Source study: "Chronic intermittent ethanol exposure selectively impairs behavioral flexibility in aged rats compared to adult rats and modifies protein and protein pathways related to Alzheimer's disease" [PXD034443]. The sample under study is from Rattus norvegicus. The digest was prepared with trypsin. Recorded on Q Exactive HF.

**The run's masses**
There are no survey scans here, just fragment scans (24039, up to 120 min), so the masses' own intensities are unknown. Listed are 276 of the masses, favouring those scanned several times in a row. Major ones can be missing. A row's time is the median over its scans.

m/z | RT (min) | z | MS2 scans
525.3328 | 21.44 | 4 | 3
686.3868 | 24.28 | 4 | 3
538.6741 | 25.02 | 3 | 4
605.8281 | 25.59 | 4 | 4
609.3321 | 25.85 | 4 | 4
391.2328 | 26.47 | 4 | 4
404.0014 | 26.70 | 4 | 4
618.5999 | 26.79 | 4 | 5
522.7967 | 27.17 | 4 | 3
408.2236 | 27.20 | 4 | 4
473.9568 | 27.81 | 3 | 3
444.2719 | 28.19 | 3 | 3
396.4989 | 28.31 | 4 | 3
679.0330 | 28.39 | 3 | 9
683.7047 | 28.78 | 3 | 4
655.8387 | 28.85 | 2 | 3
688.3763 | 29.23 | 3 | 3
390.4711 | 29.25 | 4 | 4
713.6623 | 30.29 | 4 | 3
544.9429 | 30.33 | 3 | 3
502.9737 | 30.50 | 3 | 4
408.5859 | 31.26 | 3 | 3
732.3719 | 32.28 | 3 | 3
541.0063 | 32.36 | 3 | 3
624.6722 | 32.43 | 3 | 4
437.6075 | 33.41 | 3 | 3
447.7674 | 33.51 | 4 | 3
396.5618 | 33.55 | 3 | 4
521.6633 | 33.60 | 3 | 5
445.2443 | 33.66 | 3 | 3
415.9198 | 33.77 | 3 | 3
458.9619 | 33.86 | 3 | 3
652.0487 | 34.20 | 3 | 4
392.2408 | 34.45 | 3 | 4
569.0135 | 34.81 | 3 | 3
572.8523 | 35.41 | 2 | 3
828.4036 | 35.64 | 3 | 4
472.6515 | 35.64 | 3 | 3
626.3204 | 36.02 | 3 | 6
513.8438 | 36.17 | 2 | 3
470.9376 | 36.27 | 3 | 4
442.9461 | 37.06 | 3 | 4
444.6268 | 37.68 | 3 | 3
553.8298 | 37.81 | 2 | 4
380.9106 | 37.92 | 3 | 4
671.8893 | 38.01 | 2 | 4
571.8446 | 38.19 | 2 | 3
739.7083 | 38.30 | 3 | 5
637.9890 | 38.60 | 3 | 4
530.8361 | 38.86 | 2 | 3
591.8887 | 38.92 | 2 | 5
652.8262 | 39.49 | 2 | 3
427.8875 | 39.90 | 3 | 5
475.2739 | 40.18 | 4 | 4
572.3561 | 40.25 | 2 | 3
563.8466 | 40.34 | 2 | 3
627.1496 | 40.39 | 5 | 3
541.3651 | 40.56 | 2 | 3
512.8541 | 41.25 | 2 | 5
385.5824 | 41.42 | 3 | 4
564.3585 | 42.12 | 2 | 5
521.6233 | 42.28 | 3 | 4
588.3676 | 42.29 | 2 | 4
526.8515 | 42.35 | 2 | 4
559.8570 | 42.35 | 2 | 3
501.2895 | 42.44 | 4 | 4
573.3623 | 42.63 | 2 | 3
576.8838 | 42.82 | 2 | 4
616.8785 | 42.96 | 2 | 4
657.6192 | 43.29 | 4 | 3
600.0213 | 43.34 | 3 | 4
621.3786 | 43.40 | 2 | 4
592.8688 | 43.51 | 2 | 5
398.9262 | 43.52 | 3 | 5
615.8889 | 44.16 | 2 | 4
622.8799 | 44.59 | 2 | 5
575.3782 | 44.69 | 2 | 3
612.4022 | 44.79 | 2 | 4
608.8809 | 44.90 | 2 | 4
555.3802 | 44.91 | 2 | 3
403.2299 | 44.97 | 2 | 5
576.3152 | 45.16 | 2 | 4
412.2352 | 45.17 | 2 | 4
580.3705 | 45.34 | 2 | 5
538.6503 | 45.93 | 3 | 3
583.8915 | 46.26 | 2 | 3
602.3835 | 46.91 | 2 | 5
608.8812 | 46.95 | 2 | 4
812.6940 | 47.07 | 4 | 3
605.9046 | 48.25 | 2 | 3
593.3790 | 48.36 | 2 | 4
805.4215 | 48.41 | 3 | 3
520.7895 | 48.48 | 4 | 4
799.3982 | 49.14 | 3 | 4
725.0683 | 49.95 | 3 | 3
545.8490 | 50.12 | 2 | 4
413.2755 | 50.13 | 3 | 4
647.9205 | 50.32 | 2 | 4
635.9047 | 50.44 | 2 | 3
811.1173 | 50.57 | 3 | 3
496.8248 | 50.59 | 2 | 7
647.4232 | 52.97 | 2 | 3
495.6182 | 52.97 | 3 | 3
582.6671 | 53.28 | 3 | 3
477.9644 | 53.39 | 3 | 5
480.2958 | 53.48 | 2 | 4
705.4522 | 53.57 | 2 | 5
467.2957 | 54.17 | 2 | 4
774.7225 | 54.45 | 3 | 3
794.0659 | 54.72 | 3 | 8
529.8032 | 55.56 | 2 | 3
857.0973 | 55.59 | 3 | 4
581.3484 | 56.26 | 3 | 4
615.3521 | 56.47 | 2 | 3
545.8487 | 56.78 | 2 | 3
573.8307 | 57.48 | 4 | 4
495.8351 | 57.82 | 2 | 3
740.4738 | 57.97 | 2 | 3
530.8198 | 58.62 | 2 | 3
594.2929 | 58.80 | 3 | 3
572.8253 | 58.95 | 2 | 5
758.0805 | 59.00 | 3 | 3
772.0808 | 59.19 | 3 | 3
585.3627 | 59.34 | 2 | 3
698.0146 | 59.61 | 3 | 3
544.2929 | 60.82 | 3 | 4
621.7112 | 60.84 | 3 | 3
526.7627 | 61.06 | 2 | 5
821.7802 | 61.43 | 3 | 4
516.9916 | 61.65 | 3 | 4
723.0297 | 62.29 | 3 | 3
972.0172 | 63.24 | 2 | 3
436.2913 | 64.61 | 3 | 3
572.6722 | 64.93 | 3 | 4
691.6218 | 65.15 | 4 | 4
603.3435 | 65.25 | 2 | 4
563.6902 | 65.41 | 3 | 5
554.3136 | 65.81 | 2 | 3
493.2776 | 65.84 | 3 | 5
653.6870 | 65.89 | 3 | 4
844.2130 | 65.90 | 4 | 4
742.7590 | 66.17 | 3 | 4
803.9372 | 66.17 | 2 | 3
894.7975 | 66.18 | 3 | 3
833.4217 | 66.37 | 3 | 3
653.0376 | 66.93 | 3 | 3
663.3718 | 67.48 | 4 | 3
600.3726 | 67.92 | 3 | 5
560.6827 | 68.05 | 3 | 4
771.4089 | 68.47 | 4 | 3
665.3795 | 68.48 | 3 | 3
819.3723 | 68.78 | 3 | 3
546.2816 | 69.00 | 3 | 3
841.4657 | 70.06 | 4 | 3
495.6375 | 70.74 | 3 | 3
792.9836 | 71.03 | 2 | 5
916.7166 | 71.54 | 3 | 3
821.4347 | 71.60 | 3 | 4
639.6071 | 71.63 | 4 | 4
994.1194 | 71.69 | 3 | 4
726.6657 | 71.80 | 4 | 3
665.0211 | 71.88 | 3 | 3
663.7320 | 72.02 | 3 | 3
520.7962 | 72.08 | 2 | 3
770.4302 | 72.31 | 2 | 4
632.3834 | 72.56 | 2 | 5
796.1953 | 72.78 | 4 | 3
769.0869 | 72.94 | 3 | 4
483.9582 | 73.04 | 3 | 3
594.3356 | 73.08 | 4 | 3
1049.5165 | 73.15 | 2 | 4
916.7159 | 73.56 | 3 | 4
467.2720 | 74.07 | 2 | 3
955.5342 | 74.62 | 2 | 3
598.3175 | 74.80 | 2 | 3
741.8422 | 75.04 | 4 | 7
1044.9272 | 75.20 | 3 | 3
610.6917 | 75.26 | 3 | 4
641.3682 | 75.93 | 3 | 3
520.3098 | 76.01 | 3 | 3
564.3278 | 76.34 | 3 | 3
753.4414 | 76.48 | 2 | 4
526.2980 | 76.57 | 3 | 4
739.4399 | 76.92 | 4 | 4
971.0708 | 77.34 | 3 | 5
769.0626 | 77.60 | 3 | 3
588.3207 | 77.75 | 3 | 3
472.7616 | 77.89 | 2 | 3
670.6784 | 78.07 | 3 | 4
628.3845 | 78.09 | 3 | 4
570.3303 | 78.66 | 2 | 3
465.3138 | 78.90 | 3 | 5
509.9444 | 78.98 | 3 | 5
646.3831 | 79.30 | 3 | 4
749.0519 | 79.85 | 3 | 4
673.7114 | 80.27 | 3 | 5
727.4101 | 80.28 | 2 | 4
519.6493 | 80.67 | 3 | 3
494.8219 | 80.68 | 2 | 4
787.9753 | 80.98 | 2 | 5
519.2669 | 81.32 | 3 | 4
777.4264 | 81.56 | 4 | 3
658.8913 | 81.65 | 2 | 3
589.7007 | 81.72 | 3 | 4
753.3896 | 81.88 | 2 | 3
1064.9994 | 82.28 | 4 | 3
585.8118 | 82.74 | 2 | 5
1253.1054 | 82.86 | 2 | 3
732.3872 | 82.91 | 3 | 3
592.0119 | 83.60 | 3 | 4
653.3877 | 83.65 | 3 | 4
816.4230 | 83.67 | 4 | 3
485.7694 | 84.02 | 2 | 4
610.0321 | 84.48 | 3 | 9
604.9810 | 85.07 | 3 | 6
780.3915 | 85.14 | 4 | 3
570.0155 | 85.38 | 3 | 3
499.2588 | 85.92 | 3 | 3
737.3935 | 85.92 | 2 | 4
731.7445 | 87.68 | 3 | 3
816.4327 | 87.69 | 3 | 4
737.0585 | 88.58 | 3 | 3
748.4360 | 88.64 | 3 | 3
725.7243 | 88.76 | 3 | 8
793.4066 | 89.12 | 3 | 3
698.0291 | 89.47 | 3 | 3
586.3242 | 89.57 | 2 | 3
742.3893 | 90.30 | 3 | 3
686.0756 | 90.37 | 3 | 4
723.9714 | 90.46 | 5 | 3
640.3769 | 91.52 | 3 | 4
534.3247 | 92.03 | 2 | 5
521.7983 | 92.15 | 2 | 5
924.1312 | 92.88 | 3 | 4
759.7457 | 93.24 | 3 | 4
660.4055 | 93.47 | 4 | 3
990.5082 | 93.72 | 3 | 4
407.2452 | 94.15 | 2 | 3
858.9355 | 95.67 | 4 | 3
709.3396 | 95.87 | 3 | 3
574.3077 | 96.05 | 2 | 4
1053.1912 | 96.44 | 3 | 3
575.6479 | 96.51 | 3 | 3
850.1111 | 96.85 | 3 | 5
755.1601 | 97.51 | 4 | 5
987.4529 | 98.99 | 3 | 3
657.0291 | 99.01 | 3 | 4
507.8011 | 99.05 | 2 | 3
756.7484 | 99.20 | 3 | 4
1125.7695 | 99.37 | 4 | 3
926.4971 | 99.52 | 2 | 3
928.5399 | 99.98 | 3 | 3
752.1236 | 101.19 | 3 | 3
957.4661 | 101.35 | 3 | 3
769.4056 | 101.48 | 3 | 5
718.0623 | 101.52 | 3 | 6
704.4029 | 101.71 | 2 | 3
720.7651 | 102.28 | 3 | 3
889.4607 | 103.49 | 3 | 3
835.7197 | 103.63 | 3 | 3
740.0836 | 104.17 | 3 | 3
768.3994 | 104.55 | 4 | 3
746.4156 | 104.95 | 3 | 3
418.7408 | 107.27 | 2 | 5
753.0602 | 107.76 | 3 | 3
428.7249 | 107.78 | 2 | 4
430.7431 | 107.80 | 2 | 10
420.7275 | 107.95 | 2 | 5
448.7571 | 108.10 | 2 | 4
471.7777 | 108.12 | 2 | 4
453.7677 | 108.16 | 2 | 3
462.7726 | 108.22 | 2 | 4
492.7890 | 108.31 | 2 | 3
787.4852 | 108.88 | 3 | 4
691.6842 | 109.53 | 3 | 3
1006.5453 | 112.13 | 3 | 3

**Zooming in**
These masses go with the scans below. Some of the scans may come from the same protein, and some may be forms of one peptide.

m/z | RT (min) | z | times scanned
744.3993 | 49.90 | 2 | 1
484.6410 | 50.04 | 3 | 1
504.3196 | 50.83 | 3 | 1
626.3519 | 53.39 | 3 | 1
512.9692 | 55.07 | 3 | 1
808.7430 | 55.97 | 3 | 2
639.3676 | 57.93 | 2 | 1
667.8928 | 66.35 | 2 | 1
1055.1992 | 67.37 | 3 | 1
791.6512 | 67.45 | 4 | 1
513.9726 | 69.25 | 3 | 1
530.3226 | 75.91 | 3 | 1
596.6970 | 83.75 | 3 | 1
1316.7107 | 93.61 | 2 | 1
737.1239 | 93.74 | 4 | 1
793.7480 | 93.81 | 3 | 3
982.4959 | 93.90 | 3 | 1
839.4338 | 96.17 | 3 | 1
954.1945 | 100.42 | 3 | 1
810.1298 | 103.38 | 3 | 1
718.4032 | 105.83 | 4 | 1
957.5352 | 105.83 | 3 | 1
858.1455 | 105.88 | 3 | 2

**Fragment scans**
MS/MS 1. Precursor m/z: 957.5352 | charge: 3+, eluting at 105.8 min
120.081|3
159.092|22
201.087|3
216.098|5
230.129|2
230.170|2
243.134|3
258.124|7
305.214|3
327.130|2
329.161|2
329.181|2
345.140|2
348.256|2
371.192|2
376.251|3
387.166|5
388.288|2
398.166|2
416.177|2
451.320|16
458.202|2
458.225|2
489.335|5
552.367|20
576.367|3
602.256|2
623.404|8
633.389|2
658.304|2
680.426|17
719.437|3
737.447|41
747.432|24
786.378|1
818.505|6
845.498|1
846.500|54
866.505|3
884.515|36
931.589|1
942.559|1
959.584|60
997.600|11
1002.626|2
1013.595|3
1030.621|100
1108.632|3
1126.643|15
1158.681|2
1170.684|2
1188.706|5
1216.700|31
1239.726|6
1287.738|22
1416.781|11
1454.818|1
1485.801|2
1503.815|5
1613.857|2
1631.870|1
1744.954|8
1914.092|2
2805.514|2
Ion assignments: 451.320 y1 +K(tmtpro), 552.367 y2 +T, 623.404 y3 +A, 680.426 y4 +G, 737.447 y5 +G, 884.515 y6 +F, 997.600 y7 +I, 1126.643 y8 +E, 1239.726 y9 +I, 1454.818 y11 +SQ, 376.251 b1 +(tmtpro)-A, 489.335 b2 +L, 576.367 b3 +S, 633.389 b4 +G, 747.432 b5 +N, 846.500 b6 +V, 959.584 b7 +I, 1030.621 b8 +A, 1216.700 b9 +W, 1287.738 b10 +A, 1416.781 b11 +E, 1503.815 b12 +S, 1631.870 b13 +Q, 1744.954 b14 +I, 719.437 y5-18, 866.505 y6-18, 1108.632 y8-18, 942.559 b7-17, 1013.595 b8-17, 1485.801 b12-18, 1613.857 b13-18, 348.256 a1, 818.505 a6, 931.589 a7, 1002.626 a8, 1188.706 a9, 201.087 internal AE, 216.098 internal SQ, 230.129 internal AW-28, 243.134 internal IE, 258.124 internal AW, 327.130 internal ESQ-18, 329.161 internal AWA, 329.181 internal SQI, 345.140 internal ESQ, 371.192 internal QIE, 387.166 internal WAE, 416.177 internal AESQ, 458.202 internal AWAE, 458.225 internal ESQI, 120.081 imm F, 159.092 imm W, 305.214 cleaved tag
Putative peptide: (tmtpro)-ALSGNVIAWAESQIEIFGGATK(tmtpro)
Reliability: near certain
Source protein: Neuronal pentraxin-1 (Nptx1, P47971)

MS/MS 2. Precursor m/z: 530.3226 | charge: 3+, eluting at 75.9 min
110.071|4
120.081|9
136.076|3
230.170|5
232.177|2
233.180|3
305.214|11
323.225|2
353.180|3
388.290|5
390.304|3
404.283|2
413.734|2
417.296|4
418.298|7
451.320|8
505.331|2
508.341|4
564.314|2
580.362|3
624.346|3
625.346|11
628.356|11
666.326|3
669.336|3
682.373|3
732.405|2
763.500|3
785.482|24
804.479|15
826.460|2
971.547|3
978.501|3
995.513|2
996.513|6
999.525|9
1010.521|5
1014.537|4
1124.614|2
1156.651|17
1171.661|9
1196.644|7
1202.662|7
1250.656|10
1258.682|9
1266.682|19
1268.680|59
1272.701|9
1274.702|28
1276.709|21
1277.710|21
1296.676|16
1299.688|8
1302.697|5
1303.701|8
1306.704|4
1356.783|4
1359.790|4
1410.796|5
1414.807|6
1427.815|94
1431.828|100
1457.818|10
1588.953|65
Ion assignments: 451.320 y1 +K(tmtpro), 763.500 y4 +IAQ, 971.547 y6 +AD(na), 1171.661 y8 +SL, 418.298 b1 +(tmtpro)-I, 505.331 b2 +S, 826.460 b5 +LAD(na), 390.304 a1, 1588.953 p, 305.214 cleaved tag
Putative peptide: (tmtpro)-ISLADIAQK(tmtpro) + a sodium ion in place of a proton (+21.982 Da) (site open)
Reliability: toss-up
Source protein: 26S proteasome non-ATPase regulatory subunit 3 (Psmd3, A6HIT6), if the peptide is right

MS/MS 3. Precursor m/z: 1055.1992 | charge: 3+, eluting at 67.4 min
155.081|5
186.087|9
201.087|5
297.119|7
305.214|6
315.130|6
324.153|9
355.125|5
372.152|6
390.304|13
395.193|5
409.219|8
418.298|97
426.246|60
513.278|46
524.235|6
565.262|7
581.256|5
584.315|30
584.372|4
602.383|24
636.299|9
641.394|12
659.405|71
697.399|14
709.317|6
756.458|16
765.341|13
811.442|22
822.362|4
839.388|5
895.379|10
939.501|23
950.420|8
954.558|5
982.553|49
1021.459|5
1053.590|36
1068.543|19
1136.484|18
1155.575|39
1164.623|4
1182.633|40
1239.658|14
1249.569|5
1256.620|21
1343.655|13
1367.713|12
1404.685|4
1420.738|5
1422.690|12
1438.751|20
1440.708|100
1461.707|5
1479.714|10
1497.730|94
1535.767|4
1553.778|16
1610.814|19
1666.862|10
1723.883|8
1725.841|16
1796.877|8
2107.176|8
Ion assignments: 426.246 y4, 513.278 y5 +S, 584.315 y6 +A, 697.399 y7 +L, 811.442 y8 +N, 939.501 y9 +Q, 1068.543 y10 +E, 1155.575 y11 +S, 1256.620 y12 +T, 1343.655 y13 +S, 1440.708 y14 +P, 1497.730 y15 +G, 1610.814 y16 +L, 1725.841 y17 +D, 1796.877 y18 +A, 418.298 b1 +(tmtpro)-L, 602.383 b3 +PS, 659.405 b4 +G, 756.458 b5 +P, 982.553 b7 +PE, 1053.590 b8 +A, 1182.633 b9 +E, 1239.658 b10 +G, 1367.713 b11 +Q, 1438.751 b12 +A, 1553.778 b13 +D, 1666.862 b14 +L, 1723.883 b15 +G, 409.219 y4-17, 1422.690 y14-18, 1479.714 y15-18, 584.372 b3-18, 641.394 b4-18, 1164.623 b9-18, 1420.738 b12-18, 1535.767 b13-18, 390.304 a1, 954.558 a7, 155.081 internal GP, 186.087 internal GQ, 201.087 internal EA, 297.119 internal EGQ-18, 315.130 internal EGQ, 324.153 internal PPE, 372.152 internal EQN, 395.193 internal PPEA, 524.235 internal PPEAE, 565.262 internal PSGPPE, 581.256 internal PPEAEG, 305.214 cleaved tag
Putative peptide: (tmtpro)-LPSGPPEAEGQADLGPSTSEQNLASPGPR
Reliability: near certain
Source protein: C2 calcium-dependent domain containing 4C (C2cd4c, A0ABK0LDH7)

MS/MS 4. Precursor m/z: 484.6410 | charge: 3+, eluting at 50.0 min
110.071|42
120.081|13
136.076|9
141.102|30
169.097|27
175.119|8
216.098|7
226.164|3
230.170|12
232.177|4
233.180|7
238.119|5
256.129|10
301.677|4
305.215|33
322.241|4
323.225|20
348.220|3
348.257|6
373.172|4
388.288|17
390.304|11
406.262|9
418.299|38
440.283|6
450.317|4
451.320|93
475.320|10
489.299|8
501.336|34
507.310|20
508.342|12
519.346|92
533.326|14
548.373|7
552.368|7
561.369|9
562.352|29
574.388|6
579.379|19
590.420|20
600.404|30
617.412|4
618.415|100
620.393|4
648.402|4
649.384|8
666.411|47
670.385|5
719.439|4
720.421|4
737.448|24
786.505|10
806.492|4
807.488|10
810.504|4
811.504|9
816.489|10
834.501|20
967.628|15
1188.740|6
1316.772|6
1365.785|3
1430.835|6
Ion assignments: 451.320 y1 +K(tmtpro), 226.164 y1^2, 579.379 y2 +Q, 666.411 y3 +S, 737.448 y4 +A, 834.501 y5 +P, 418.299 b1 +(tmtpro)-I, 519.346 b2 +T, 618.415 b3 +V, 786.505 b5 +PA, 561.369 y2-18, 562.352 y2-17, 648.402 y3-18, 649.384 y3-17, 719.439 y4-18, 720.421 y4-17, 816.489 y5-18, 501.336 b2-18, 600.404 b3-18, 390.304 a1, 590.420 a3, 141.102 internal PA-28, 169.097 internal PA, 216.098 internal SQ, 238.119 internal PAS-18, 256.129 internal PAS, 305.215 cleaved tag
Putative peptide: (tmtpro)-ITVPASQK(tmtpro)
Reliability: near certain
Source protein: B-cell linker protein (Blnk, Q4KM52)

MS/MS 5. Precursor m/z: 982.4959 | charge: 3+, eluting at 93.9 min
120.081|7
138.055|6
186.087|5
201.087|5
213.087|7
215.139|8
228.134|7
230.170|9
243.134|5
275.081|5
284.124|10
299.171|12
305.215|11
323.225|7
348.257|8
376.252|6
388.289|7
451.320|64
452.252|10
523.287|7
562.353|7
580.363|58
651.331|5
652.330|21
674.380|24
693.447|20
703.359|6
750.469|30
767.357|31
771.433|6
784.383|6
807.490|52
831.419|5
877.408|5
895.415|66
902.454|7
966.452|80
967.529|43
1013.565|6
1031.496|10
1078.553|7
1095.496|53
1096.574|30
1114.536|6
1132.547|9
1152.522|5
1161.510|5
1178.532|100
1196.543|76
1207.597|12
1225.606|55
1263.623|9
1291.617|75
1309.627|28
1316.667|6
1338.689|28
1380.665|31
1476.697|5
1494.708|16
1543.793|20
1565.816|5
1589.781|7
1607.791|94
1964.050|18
Ion assignments: 451.320 y1 +K(tmtpro), 580.363 y2 +E, 693.447 y3 +L, 750.469 y4 +G, 807.490 y5 +G, 967.529 y6 +C(cam), 1225.606 y8 +EE, 1338.689 y9 +I, 1565.816 y11 +NL, 452.252 b1 +(tmtpro)-M(ox), 523.287 b2 +A, 652.330 b3 +E, 767.357 b4 +D, 895.415 b5 +Q, 966.452 b6 +A, 1095.496 b7 +E, 1196.543 b8 +T, 1309.627 b9 +I, 1380.665 b10 +A, 1494.708 b11 +N, 1607.791 b12 +L, 562.353 y2-18, 1078.553 y7-18, 1207.597 y8-18, 703.359 b4-64, 831.419 b5-64, 877.408 b5-18, 902.454 b6-64, 1031.496 b7-64, 1132.547 b8-64, 1178.532 b8-18, 1291.617 b9-18, 1316.667 b10-64, 1476.697 b11-18, 1543.793 b12-64, 1589.781 b12-18, 186.087 internal AN, 201.087 internal AE, 215.139 internal TI, 228.134 internal NL, 243.134 internal IE, 275.081 internal C(cam)GG, 299.171 internal IAN, 305.215 cleaved tag
Putative peptide: (tmtpro)-M(ox)AEDQAETIANLIEEC(cam)GGLEK(tmtpro)
Reliability: near certain
Source protein: Karyopherin subunit alpha 4 (Kpna4, F7FQB8)

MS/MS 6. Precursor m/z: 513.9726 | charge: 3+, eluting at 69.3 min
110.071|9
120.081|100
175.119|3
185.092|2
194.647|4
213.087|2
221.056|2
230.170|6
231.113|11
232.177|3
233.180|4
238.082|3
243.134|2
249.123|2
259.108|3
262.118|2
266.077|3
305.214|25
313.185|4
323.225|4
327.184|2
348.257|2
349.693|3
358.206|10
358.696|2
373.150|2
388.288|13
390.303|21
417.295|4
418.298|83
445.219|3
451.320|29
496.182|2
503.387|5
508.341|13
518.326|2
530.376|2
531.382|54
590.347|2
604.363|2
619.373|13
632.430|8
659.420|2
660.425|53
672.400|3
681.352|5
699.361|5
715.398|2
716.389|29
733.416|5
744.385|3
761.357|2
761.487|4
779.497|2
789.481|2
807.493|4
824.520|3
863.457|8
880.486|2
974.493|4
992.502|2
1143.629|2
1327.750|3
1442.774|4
Ion assignments: 451.320 y1 +K(tmtpro), 508.341 y2 +G, 733.416 y4 +N(-nh3)Q, 880.486 y5 +F, 418.298 b1 +(tmtpro)-L, 531.382 b2 +L, 660.425 b3 +E, 807.493 b4 +F, 619.373 y3-17, 716.389 y4-17, 358.696 y4-17^2, 863.457 y5-17, 992.502 y6-17, 789.481 b4-18, 390.303 a1, 503.387 a2, 632.430 a3, 779.497 a4, 243.134 internal LE, 373.150 internal FN(-nh3)Q, 120.081 imm F, 305.214 cleaved tag
Putative peptide: (tmtpro)-LLEFN(-nh3)QGK(tmtpro)
Reliability: toss-up
Competing matches: (tmtpro)-LLEFNQ(-nh3)GK(tmtpro) [long shot]
Too few site-determining ions to place the modification firmly.
Source protein: Glycine--tRNA ligase (Gars1, Q5I0G4), if the peptide is right

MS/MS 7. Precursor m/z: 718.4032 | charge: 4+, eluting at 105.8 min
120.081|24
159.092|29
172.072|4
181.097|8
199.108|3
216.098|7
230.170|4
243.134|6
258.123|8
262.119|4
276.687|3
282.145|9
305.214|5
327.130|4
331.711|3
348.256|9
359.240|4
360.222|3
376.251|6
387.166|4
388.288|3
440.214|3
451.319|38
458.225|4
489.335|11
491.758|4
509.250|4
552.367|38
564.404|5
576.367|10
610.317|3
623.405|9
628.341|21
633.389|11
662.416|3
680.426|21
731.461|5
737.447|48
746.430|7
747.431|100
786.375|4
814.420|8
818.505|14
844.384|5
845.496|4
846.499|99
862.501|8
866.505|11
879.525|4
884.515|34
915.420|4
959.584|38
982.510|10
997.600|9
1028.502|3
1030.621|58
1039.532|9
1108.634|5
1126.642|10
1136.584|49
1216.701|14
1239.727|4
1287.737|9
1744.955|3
The same neutral mass as scan 1, at another charge and at about the same time. Recurring here: scan 1's y2, y3, y4, y5, y6, y7, y8 and y9.
Ion assignments: 451.319 y1 +K(tmtpro), 552.367 y2 +T, 276.687 y2^2, 623.405 y3 +A, 680.426 y4 +G, 737.447 y5 +G, 884.515 y6 +F, 997.600 y7 +I, 1126.642 y8 +E, 1239.727 y9 +I, 376.251 b1 +(tmtpro)-A, 489.335 b2 +L, 576.367 b3 +S, 633.389 b4 +G, 747.431 b5 +N, 846.499 b6 +V, 959.584 b7 +I, 1030.621 b8 +A, 1216.701 b9 +W, 1287.737 b10 +A, 1744.955 b14, 662.416 y4-18, 331.711 y4-18^2, 360.222 y5-18^2, 866.505 y6-18, 1108.634 y8-18, 348.256 a1, 818.505 a6, 172.072 internal GN, 216.098 internal SQ, 243.134 internal IE, 258.123 internal AW, 262.119 internal FGG, 387.166 internal WAE, 458.225 internal ESQI, 120.081 imm F, 159.092 imm W, 305.214 cleaved tag
Putative peptide: (tmtpro)-ALSGNVIAWAESQIEIFGGATK(tmtpro)
Reliability: near certain
Source protein: Neuronal pentraxin-1 (Nptx1, P47971)

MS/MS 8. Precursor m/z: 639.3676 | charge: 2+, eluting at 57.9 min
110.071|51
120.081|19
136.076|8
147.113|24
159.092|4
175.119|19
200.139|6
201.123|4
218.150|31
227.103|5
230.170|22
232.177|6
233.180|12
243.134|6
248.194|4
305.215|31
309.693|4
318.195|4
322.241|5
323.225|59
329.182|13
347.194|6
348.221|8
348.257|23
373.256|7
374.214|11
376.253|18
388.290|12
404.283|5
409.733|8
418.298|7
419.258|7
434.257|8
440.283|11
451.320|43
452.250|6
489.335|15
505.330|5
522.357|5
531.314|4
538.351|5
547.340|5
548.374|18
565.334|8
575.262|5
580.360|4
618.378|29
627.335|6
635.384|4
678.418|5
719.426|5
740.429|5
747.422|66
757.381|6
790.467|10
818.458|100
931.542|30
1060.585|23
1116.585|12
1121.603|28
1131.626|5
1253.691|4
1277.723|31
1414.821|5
Ion assignments: none
Putative peptide: none found

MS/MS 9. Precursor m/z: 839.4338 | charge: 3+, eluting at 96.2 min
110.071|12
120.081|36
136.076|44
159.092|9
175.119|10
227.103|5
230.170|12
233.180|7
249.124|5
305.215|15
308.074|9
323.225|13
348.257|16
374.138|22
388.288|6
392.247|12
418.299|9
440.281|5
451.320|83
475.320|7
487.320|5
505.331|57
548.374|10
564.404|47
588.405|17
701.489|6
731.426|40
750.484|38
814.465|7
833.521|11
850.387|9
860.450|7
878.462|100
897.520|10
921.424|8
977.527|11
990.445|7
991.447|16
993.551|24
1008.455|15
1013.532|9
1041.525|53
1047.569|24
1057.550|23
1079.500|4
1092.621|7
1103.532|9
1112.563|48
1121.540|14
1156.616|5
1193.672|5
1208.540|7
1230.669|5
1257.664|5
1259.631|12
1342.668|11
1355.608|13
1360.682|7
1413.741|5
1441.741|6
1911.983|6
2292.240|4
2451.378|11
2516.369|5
Ion assignments: 451.320 y1 +K(tmtpro), 564.404 y2 +L, 750.484 y3 +W, 897.520 y4 +M(ox), 1057.550 y5 +C(cam), 1156.616 y6 +V, 1257.664 y7 +T, 392.247 b1 +(tmtpro)-S, 505.331 b2 +L, 731.426 b4 +PE, 878.462 b5 +M(ox), 1041.525 b6 +Y, 1112.563 b7 +A, 1259.631 b8 +F, 1360.682 b9 +T, 833.521 y4-64, 993.551 y5-64, 1092.621 y6-64, 1193.672 y7-64, 487.320 b2-18, 814.465 b5-64, 860.450 b5-18, 977.527 b6-64, 1342.668 b9-18, 1441.741 b10-18, 1013.532 a6, 227.103 internal PE, 249.124 internal FT, 308.074 internal C(cam)M(ox), 374.138 internal PEM(ox), 120.081 imm F, 136.076 imm Y, 159.092 imm W, 305.215 cleaved tag
Putative peptide: (tmtpro)-SLPEM(ox)YAFTVC(cam)M(ox)WLK(tmtpro)
Reliability: near certain
Source protein: Neuronal pentraxin-1 (Nptx1, P47971)

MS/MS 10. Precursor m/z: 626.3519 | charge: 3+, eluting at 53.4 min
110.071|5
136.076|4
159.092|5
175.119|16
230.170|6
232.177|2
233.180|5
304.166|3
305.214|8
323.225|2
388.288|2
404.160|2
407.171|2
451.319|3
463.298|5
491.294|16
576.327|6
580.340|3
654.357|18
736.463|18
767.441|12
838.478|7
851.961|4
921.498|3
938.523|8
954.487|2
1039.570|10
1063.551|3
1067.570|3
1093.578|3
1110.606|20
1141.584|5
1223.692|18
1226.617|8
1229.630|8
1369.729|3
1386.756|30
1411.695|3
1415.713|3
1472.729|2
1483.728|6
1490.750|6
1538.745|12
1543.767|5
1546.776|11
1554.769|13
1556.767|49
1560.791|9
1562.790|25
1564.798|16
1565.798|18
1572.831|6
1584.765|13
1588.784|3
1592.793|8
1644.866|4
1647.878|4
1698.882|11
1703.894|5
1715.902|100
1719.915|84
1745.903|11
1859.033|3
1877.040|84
Ion assignments: 175.119 y1 +R, 736.463 y3 +K(tmtpro)E, 938.523 y5 +SD, 1039.570 y6 +T, 1110.606 y7 +A, 1223.692 y8 +L, 1386.756 y9 +Y, 491.294 b1 +(tmtpro)-W, 654.357 b2 +Y, 767.441 b3 +L, 838.478 b4 +A, 1141.584 b7 +TSD, 851.961 b9^2 +K(tmtpro)E, 1093.578 y7-17, 1369.729 y9-17, 463.298 a1, 1877.040 p, 136.076 imm Y, 159.092 imm W, 305.214 cleaved tag
Putative peptide: (tmtpro)-WYLATSDK(tmtpro)ER
Reliability: near certain
Source protein: Adaptor related protein complex 1 subunit sigma 1 (Ap1s1, A0ABK0LEE5)

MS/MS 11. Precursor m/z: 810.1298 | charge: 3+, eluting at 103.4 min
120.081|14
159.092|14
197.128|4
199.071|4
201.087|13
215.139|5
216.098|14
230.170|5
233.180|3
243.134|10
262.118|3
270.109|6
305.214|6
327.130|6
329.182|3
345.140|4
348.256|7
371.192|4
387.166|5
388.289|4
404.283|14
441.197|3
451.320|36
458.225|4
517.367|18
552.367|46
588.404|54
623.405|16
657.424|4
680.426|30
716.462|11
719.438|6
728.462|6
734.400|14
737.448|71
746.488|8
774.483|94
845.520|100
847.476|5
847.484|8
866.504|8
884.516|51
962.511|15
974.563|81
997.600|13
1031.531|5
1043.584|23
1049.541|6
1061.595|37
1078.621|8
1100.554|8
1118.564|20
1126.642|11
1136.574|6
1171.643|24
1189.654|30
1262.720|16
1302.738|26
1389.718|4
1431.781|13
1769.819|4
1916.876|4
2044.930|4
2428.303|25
Compared with scan 7, the neutral mass is about 442.22 Da lighter. The peaks in common include that scan's y1, y2, y3, y4, y5, y6, y7 and y8. Shifted by that mass: scan 7's b6 to 404.283 (b1 here), b7 to 517.367 (b2 here), b8 to 588.404 (b3 here), b9 to 774.483 (b4 here), b10 to 845.520 (b5 here).
Ion assignments: 451.320 y1 +K(tmtpro), 552.367 y2 +T, 623.405 y3 +A, 680.426 y4 +G, 737.448 y5 +G, 884.516 y6 +F, 997.600 y7 +I, 1126.642 y8 +E, 404.283 b1 +(tmtpro)-V, 517.367 b2 +I, 588.404 b3 +A, 774.483 b4 +W, 845.520 b5 +A, 974.563 b6 +E, 1061.595 b7 +S, 1189.654 b8 +Q, 1302.738 b9 +I, 1431.781 b10 +E, 719.438 y5-18, 866.504 y6-18, 1043.584 b7-18, 1171.643 b8-18, 746.488 a4, 201.087 internal AE, 215.139 internal IE-28, 216.098 internal SQ, 243.134 internal IE, 262.118 internal FGG, 327.130 internal ESQ-18, 329.182 internal SQI, 345.140 internal ESQ, 371.192 internal QIE, 387.166 internal WAE, 458.225 internal ESQI, 120.081 imm F, 159.092 imm W, 305.214 cleaved tag
Putative peptide: (tmtpro)-VIAWAESQIEIFGGATK(tmtpro)
Reliability: near certain
Source protein: Neuronal pentraxin-1 (Nptx1, P47971)

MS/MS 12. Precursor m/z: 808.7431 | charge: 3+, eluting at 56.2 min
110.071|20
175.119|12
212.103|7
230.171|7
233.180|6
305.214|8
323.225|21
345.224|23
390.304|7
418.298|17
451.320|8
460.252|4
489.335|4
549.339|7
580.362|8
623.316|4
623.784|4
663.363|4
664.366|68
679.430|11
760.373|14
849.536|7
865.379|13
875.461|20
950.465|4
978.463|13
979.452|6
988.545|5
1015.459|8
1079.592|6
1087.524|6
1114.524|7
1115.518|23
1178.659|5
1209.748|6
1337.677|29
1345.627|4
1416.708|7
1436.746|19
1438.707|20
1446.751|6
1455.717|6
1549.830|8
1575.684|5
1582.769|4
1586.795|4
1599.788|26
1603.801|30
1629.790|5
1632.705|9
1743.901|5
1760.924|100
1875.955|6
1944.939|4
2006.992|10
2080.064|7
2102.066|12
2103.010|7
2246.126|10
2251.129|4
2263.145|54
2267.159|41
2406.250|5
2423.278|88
Ion assignments: 451.320 y1 +K(tmtpro), 580.362 y2 +E, 679.430 y3 +V, 849.536 y5 +GI, 1079.592 y7 +DN(deam), 1178.659 y8 +V, 1446.751 y10 +HM, 865.379 b5, 978.463 b6 +I, 1115.518 b7 +H, 623.784 b8^2 +M, 1345.627 b9 +V, 1575.684 b11 +DN(deam), 1632.705 b12 +G, 950.465 a6, 1087.524 a7, 110.071 imm H, 305.214 cleaved tag
Putative peptide: (tmtpro)-NDGNC(cam)IHMVDN(deam)GIVEK(tmtpro)
Reliability: near certain
Source protein: Rap1 GTPase-GDP dissociation stimulator 1 (Rap1gds1, F1M7Y3)

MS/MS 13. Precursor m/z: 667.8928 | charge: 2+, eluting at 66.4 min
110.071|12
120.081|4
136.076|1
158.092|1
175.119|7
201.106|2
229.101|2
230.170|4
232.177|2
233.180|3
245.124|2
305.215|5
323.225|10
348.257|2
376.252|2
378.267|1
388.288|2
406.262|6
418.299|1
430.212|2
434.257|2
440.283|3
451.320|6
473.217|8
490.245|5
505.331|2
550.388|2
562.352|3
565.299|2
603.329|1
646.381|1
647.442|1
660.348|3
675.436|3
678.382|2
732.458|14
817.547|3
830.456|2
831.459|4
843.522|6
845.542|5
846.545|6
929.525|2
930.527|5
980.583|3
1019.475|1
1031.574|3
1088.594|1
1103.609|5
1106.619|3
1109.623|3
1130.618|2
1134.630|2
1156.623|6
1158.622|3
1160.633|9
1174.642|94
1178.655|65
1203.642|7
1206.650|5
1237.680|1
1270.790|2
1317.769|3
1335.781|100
Ion assignments: 175.119 y1 +R, 490.245 y4 +PMS, 603.329 y5 +L, 660.348 y6 +G, 830.456 y8 +GL, 929.525 y9 +V, 406.262 b1 +(tmtpro)-T, 505.331 b2 +V, 562.352 b3 +G, 675.436 b4 +L, 732.458 b5 +G, 845.542 b6 +L, 158.092 y1-17, 245.124 y2-17, 473.217 y4-17, 378.267 a1, 647.442 a4, 817.547 a6, 305.215 cleaved tag
Putative peptide: (tmtpro)-TVGLGLPMSR
Reliability: very likely
Source protein: Clathrin interactor 1 (Clint1, A0A0G2JW94)

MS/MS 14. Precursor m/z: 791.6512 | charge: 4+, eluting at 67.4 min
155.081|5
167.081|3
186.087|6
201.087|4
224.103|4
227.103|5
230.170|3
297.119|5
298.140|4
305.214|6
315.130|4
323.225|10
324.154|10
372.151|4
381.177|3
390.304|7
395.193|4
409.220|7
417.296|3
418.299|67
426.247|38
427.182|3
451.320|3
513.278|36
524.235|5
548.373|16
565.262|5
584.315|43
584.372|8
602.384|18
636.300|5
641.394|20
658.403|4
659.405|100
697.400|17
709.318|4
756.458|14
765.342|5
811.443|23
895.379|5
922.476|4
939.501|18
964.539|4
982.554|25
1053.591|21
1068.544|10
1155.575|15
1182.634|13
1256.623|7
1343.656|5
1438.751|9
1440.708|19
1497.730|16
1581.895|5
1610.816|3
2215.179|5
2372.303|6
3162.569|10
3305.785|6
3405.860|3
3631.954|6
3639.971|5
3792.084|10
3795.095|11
Same neutral mass as scan 3, in a different charge state and at about the same time. The peaks in common include that scan's y9, y10, y11, y12, y13, y14, y15 and y16.
Ion assignments: 426.247 y4, 513.278 y5 +S, 584.315 y6 +A, 697.400 y7 +L, 811.443 y8 +N, 939.501 y9 +Q, 1068.544 y10 +E, 1155.575 y11 +S, 1256.623 y12 +T, 1343.656 y13 +S, 1440.708 y14 +P, 1497.730 y15 +G, 1610.816 y16 +L, 418.299 b1 +(tmtpro)-L, 602.384 b3 +PS, 659.405 b4 +G, 756.458 b5 +P, 982.554 b7 +PE, 1053.591 b8 +A, 1182.634 b9 +E, 1438.751 b12 +GQA, 409.220 y4-17, 922.476 y9-17, 584.372 b3-18, 641.394 b4-18, 964.539 b7-18, 390.304 a1, 155.081 internal GP, 186.087 internal GQ, 201.087 internal EA, 227.103 internal PE, 297.119 internal EGQ-18, 298.140 internal PEA, 315.130 internal EGQ, 324.154 internal PPE, 372.151 internal EQN, 381.177 internal GPPE, 395.193 internal PPEA, 427.182 internal PEAE, 524.235 internal PPEAE, 565.262 internal PSGPPE, 305.214 cleaved tag
Putative peptide: (tmtpro)-LPSGPPEAEGQADLGPSTSEQNLASPGPR
Reliability: near certain
Source protein: C2 calcium-dependent domain containing 4C (C2cd4c, A0ABK0LDH7)

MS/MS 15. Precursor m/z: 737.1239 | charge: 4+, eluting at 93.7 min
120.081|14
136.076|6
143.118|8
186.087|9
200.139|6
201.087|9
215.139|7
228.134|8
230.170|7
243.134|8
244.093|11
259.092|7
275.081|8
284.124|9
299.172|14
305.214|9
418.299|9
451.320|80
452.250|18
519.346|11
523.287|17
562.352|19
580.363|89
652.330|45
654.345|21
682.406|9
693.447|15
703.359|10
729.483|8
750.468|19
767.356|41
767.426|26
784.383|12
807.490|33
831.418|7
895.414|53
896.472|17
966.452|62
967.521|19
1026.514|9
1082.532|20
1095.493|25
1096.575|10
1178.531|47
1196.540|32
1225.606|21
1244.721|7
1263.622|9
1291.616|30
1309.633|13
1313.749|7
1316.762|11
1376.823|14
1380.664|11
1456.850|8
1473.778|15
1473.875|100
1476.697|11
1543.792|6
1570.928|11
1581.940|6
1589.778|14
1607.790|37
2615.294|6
Same neutral mass as scan 5, at another charge and at about the same time. Shared peaks include that scan's b12, y1, y2, y3, y4, y5, y6 and y8.
Ion assignments: 451.320 y1 +K(tmtpro), 580.363 y2 +E, 693.447 y3 +L, 750.468 y4 +G, 807.490 y5 +G, 967.521 y6 +C(cam), 1225.606 y8 +EE, 452.250 b1 +(tmtpro)-M(ox), 523.287 b2 +A, 652.330 b3 +E, 767.356 b4 +D, 895.414 b5 +Q, 966.452 b6 +A, 1095.493 b7 +E, 1196.540 b8 +T, 1309.633 b9 +I, 1380.664 b10 +A, 1607.790 b12 +NL, 562.352 y2-18, 703.359 b4-64, 831.418 b5-64, 1178.531 b8-18, 1291.616 b9-18, 1476.697 b11-18, 1543.792 b12-64, 1589.778 b12-18, 186.087 internal AN, 200.139 internal NL-28, 201.087 internal AE, 215.139 internal TI, 228.134 internal NL, 243.134 internal IE, 244.093 internal DQ, 259.092 internal EE, 275.081 internal C(cam)GG, 299.172 internal IAN, 305.214 cleaved tag
Putative peptide: (tmtpro)-M(ox)AEDQAETIANLIEEC(cam)GGLEK(tmtpro)
Reliability: near certain
Source protein: Karyopherin subunit alpha 4 (Kpna4, F7FQB8)

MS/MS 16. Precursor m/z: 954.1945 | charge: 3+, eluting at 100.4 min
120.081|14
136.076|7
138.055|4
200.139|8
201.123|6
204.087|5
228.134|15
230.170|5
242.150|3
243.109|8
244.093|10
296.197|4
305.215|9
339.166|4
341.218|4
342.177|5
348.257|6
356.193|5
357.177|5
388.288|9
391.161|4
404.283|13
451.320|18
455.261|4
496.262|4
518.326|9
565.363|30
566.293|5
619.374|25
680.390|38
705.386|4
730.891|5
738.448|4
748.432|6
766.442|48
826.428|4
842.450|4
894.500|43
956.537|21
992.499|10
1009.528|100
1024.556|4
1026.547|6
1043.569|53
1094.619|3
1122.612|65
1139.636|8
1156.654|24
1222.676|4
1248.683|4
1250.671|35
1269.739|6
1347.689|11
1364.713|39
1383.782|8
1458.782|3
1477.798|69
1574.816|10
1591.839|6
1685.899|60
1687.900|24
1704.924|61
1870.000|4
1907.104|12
Ion assignments: 451.320 y1 +K(tmtpro), 565.363 y2 +N, 680.390 y3 +D, 956.537 y5 +LY, 1043.569 y6 +S, 1156.654 y7 +L, 1269.739 y8 +L, 1383.782 y9 +N, 404.283 b1 +(tmtpro)-V, 518.326 b2 +N, 619.374 b3 +T, 766.442 b4 +F, 894.500 b5 +Q, 1009.528 b6 +D, 1122.612 b7 +L, 1250.671 b8 +Q, 1364.713 b9 +N, 1477.798 b10 +L, 1591.839 b11 +N, 1704.924 b12 +L, 826.428 y4-17, 1026.547 y6-17, 1139.636 y7-17, 748.432 b4-18, 992.499 b6-17, 1347.689 b9-17, 1574.816 b11-17, 1687.900 b12-17, 738.448 a4, 1094.619 a7, 1222.676 a8, 200.139 internal NL-28, 201.123 internal LS, 228.134 internal NL, 242.150 internal LQ, 243.109 internal QN, 244.093 internal QD, 341.218 internal LNL, 342.177 internal NLN, 356.193 internal LQN, 357.177 internal QDL, 391.161 internal FQD, 455.261 internal NLNL, 120.081 imm F, 136.076 imm Y, 305.215 cleaved tag
Putative peptide: (tmtpro)-VNTFQDLQNLNLLSLYDNK(tmtpro)
Reliability: near certain
Source protein: Slit homolog 3 protein (Slit3, O88280)

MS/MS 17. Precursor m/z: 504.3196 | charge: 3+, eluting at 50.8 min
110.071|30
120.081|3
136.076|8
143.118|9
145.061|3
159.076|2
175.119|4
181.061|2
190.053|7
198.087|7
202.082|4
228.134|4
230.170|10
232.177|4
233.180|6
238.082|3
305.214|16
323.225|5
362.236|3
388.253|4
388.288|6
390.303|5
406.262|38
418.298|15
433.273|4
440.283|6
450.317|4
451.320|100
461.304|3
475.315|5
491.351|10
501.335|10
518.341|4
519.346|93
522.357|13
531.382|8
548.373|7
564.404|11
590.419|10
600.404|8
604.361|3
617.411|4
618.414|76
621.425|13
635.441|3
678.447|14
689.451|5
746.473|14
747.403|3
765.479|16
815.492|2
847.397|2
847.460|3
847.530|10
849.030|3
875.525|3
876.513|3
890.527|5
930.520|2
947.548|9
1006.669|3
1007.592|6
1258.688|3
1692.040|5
Ion assignments: 451.320 y1 +K(tmtpro), 564.404 y2 +I, 621.425 y3 +G, 678.447 y4 +G, 765.479 y5 +S, 406.262 b1 +(tmtpro)-T, 519.346 b2 +I, 618.414 b3 +V, 746.473 b4 +Q, 890.527 b6 +SG, 947.548 b7 +G, 875.525 y6-18, 876.513 y6-17, 501.335 b2-18, 600.404 b3-18, 815.492 b5-18, 930.520 b7-17, 491.351 a2, 590.419 a3, 145.061 internal SG, 202.082 internal SGG, 228.134 internal VQ, 305.214 cleaved tag
Putative peptide: (tmtpro)-TIVQSGGIK(tmtpro)
Reliability: near certain
Source protein: Rap1 GTPase-GDP dissociation stimulator 1 (Rap1gds1, F1M7Y3)

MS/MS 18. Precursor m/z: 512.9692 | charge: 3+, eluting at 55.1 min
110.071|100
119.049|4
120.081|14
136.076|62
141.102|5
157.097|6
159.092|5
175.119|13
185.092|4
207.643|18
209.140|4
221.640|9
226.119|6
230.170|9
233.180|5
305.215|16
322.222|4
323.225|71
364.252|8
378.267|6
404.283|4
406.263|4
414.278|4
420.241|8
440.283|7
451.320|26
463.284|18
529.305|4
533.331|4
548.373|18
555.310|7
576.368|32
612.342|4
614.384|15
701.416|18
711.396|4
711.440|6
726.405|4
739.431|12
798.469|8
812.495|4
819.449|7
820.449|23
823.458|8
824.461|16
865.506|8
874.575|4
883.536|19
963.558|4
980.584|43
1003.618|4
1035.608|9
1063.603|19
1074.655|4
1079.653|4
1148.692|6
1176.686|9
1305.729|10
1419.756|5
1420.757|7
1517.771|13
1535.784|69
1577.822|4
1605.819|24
Ion assignments: 451.320 y1 +K(tmtpro), 614.384 y2 +Y, 701.416 y3 +S, 798.469 y4 +P, 406.263 b1 +(tmtpro)-T, 463.284 b2 +G, 576.368 b3 +L, 739.431 b4 +Y, 378.267 a1, 548.373 a3, 711.440 a4, 136.076 imm Y, 305.215 cleaved tag
Putative peptide: (tmtpro)-TGLYPSYK(tmtpro)
Reliability: near certain
Source protein: Alpha-(1,6)-fucosyltransferase (Fut8, Q6EV76)

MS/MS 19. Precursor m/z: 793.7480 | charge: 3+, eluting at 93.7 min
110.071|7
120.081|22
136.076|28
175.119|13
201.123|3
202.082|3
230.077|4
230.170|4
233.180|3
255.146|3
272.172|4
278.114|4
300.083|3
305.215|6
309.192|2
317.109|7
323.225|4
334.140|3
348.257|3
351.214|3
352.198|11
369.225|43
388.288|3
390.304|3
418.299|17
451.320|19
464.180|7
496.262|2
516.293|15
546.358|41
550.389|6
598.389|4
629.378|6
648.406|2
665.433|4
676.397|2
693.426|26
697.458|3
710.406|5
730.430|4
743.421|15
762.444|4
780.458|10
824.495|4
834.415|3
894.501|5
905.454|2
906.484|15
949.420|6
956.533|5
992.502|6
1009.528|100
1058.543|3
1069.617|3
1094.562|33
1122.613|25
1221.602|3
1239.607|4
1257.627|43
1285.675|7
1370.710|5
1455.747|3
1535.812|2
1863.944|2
Ion assignments: 175.119 y1 +R, 272.172 y2 +P, 369.225 y3 +P, 516.293 y4 +F, 629.378 y5 +L, 743.421 y6 +N, 906.484 y7 +Y, 1094.562 y9 +ST, 1257.627 y10 +Y, 1370.710 y11 +I, 418.299 b1 +(tmtpro)-L, 546.358 b2 +Q, 693.426 b3 +F, 780.458 b4 +S, 894.501 b5 +N, 1009.528 b6 +D, 1122.613 b7 +I, 1285.675 b8 +Y, 1863.944 b13, 255.146 y2-17, 351.214 y3-18, 352.198 y3-17, 1239.607 y10-18, 676.397 b3-17, 762.444 b4-18, 992.502 b6-17, 1455.747 b10-18, 390.304 a1, 665.433 a3, 202.082 internal SN, 230.077 internal ND, 278.114 internal YN, 317.109 internal SND, 464.180 internal FSND, 120.081 imm F, 136.076 imm Y, 305.215 cleaved tag
Putative peptide: (tmtpro)-LQFSNDIYSTYNLFPPR
Reliability: near certain
Source protein: m7GpppX diphosphatase (Dcps, Q8K4F7)

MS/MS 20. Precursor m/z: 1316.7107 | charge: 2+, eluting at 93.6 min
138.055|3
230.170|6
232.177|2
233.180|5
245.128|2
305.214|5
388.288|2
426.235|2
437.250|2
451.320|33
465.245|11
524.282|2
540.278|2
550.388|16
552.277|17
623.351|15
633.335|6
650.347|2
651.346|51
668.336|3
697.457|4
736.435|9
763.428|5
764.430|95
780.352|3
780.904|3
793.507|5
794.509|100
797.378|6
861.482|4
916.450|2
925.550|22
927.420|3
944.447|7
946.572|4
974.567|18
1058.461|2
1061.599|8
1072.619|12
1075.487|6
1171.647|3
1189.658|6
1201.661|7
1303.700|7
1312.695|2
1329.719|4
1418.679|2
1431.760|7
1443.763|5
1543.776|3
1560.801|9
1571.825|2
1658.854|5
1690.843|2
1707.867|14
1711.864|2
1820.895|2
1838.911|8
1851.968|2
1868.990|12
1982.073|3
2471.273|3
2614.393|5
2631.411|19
Ion assignments: 451.320 y1 +K(tmtpro), 550.388 y2 +V, 697.457 y3 +F, 794.509 y4 +P, 925.550 y5 +M, 1072.619 y6 +F, 1201.661 y7 +E, 1329.719 y8 +Q, 1443.763 y9 +N, 1571.825 y10 +Q, 1658.854 y11 +S, 1868.990 y13 +PL, 1982.073 y14 +L, 465.245 b1 +(tmtpro)-C(cam), 552.277 b2 +S, 651.346 b3 +V, 764.430 b4 +L, 861.482 b5 +P, 974.567 b6 +L, 1061.599 b7 +S, 1189.658 b8 +Q, 1303.700 b9 +N, 1431.760 b10 +Q, 1560.801 b11 +E, 1707.867 b12 +F, 1838.911 b13 +M, 1312.695 y8-17, 1851.968 y13-17, 633.335 b3-18, 1171.647 b8-18, 1543.776 b11-17, 1690.843 b12-17, 1820.895 b13-18, 437.250 a1, 524.282 a2, 623.351 a3, 736.435 a4, 946.572 a6, 245.128 internal PF, 426.235 internal PLSQ, 540.278 internal PLSQN, 668.336 internal PLSQNQ, 305.214 cleaved tag
Putative peptide: (tmtpro)-C(cam)SVLPLSQNQEFMPFVK(tmtpro)
Reliability: near certain
Source protein: Glycine--tRNA ligase (Gars1, Q5I0G4)

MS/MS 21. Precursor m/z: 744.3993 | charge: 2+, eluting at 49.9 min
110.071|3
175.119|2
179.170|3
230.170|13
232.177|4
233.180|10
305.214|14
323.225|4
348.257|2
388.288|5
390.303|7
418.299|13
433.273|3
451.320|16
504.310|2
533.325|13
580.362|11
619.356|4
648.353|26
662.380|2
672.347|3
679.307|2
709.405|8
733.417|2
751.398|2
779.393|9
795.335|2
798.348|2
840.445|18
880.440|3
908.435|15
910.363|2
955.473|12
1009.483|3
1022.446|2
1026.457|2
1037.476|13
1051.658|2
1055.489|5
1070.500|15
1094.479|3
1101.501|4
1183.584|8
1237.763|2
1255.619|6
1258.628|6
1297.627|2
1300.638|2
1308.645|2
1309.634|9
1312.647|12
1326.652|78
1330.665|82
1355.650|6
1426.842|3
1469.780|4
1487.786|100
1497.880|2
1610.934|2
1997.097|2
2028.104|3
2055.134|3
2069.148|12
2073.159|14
Ion assignments: 451.320 y1 +K(tmtpro), 580.362 y2 +E, 709.405 y3 +E, 840.445 y4 +M, 955.473 y5 +D, 1070.500 y6 +D, 418.299 b1 +(tmtpro)-I, 533.325 b2 +D, 648.353 b3 +D, 779.393 b4 +M, 908.435 b5 +E, 1037.476 b6 +E, 390.303 a1, 751.398 a4, 880.440 a5, 1009.483 a6, 1487.786 p, 305.214 cleaved tag
Putative peptide: (tmtpro)-IDDMEEK(tmtpro)
Reliability: very likely
Competing matches: (tmtpro)-LDDMEEK(tmtpro) [long shot]
I/L variants: identical fragment masses.
Source protein: Sarcolemmal membrane-associated protein (Slmap, P0C219)

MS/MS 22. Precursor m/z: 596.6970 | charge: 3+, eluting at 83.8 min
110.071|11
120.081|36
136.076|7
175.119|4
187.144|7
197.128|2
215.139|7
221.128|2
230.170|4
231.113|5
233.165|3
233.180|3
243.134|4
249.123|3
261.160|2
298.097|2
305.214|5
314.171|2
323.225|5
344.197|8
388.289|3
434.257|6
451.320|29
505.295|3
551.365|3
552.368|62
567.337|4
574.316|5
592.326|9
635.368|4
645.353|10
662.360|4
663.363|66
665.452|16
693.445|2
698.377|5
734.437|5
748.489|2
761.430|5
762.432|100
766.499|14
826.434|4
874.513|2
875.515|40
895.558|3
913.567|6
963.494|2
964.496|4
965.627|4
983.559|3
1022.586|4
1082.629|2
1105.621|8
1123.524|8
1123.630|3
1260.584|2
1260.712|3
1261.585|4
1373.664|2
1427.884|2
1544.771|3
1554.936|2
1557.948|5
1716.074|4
Ion assignments: 451.320 y1 +K(tmtpro), 552.368 y2 +T, 665.452 y3 +I, 766.499 y4 +T, 913.567 y5 +F, 434.257 b1 +(tmtpro)-E, 505.295 b2 +A, 592.326 b3 +S, 663.363 b4 +A, 762.432 b5 +V, 875.515 b6 +L, 1022.586 b7 +F, 1123.630 b8 +T, 748.489 y4-18, 895.558 y5-18, 574.316 b3-18, 645.353 b4-18, 1105.621 b8-18, 635.368 a4, 734.437 a5, 187.144 internal TI-28, 197.128 internal TI-18, 215.139 internal TI, 221.128 internal FT-28, 231.113 internal FT-18, 233.165 internal LF-28, 249.123 internal FT, 261.160 internal LF, 120.081 imm F, 305.214 cleaved tag
Putative peptide: (tmtpro)-EASAVLFTITK(tmtpro)
Reliability: near certain
Source protein: Ribosomal protein S6 kinase (Rps6ka3, A0A8I6AR08)

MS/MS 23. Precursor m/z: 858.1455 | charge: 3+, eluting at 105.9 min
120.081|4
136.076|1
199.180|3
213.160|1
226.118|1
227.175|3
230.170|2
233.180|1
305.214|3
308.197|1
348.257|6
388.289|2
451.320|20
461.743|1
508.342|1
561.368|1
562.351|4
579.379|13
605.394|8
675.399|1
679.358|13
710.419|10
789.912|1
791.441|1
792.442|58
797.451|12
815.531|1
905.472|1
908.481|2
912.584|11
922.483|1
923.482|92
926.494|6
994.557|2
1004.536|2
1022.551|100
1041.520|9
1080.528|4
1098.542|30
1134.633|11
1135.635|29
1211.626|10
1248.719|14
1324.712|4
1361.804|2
Ion assignments: 451.320 y1 +K(tmtpro), 579.379 y2 +Q, 710.419 y3 +M, 797.451 y4 +S, 926.494 y5 +E, 1041.520 y6 +D, 1098.542 y7 +G, 1211.626 y8 +L, 1324.712 y9 +L, 679.358 b4, 792.442 b5 +L, 923.482 b6 +M, 1022.551 b7 +V, 1135.635 b8 +L, 1248.719 b9 +L, 1361.804 b10 +L, 561.368 y2-18, 562.351 y2-17, 908.481 y5-18, 1080.528 y7-18, 905.472 b6-18, 1004.536 b7-18, 994.557 a7, 199.180 internal LL-28, 213.160 internal VL, 227.175 internal LL, 305.214 cleaved tag
Putative peptide: (tmtpro)-TASDLMVLLLLGDESMQK(tmtpro)
Reliability: near certain
Source protein: Rap1 GTPase-GDP dissociation stimulator 1 (Rap1gds1, F1M7Y3)

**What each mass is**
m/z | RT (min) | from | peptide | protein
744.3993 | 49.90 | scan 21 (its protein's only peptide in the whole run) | (tmtpro)-IDDMEEK(tmtpro) | Slmap (rests on one peptide)
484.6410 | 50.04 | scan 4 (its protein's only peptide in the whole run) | (tmtpro)-ITVPASQK(tmtpro) | Blnk (rests on one peptide)
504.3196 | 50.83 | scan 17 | (tmtpro)-TIVQSGGIK(tmtpro) | Rap1gds1
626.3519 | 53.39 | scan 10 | (tmtpro)-WYLATSDK(tmtpro)ER | Ap1s1
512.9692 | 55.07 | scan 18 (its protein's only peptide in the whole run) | (tmtpro)-TGLYPSYK(tmtpro) | Fut8 (rests on one peptide)
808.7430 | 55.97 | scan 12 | (tmtpro)-NDGNC(cam)IHMVDN(deam)GIVEK(tmtpro) | Rap1gds1
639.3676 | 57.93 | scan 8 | not assigned | -
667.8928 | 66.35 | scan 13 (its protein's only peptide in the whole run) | (tmtpro)-TVGLGLPMSR | Clint1 (rests on one peptide)
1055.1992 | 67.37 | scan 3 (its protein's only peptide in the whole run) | (tmtpro)-LPSGPPEAEGQADLGPSTSEQNLASPGPR | C2cd4c (rests on one peptide)
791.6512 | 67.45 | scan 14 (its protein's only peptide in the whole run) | (tmtpro)-LPSGPPEAEGQADLGPSTSEQNLASPGPR | C2cd4c (rests on one peptide)
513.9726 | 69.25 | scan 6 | (tmtpro)-LLEFN(-nh3)QGK(tmtpro) (uncertain) | Gars1, if the peptide is right
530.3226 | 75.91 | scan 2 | (tmtpro)-ISLADIAQK(tmtpro), carrying a sodium ion in place of a proton (+21.982 Da) at an undetermined site (only a guess) | Psmd3, if the peptide is right
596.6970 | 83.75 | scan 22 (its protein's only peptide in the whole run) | (tmtpro)-EASAVLFTITK(tmtpro) | Rps6ka3 (rests on one peptide)
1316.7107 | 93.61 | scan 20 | (tmtpro)-C(cam)SVLPLSQNQEFMPFVK(tmtpro) | Gars1
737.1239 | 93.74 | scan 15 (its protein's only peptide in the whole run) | (tmtpro)-M(ox)AEDQAETIANLIEEC(cam)GGLEK(tmtpro) | Kpna4 (rests on one peptide)
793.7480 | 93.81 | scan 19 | (tmtpro)-LQFSNDIYSTYNLFPPR | Dcps
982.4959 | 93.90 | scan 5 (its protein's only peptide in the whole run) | (tmtpro)-M(ox)AEDQAETIANLIEEC(cam)GGLEK(tmtpro) | Kpna4 (rests on one peptide)
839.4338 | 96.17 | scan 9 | (tmtpro)-SLPEM(ox)YAFTVC(cam)M(ox)WLK(tmtpro) | Nptx1
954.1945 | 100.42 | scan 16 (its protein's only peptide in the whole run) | (tmtpro)-VNTFQDLQNLNLLSLYDNK(tmtpro) | Slit3 (rests on one peptide)
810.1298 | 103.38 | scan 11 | (tmtpro)-VIAWAESQIEIFGGATK(tmtpro) | Nptx1
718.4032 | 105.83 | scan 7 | (tmtpro)-ALSGNVIAWAESQIEIFGGATK(tmtpro) | Nptx1
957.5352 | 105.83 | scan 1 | (tmtpro)-ALSGNVIAWAESQIEIFGGATK(tmtpro) | Nptx1
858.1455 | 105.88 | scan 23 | (tmtpro)-TASDLMVLLLLGDESMQK(tmtpro) | Rap1gds1

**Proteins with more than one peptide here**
- Scans 1, 7, 9 and 11: 3 peptides of Neuronal pentraxin-1 (Nptx1, P47971). These scans cover residues 246-260 and 401-422 of its 432 residues.
- Scans 12, 17 and 23: 3 peptides of Rap1 GTPase-GDP dissociation stimulator 1 (Rap1gds1, F1M7Y3). These scans cover residues 242-259, 297-312 and 436-444 of its 558 residues.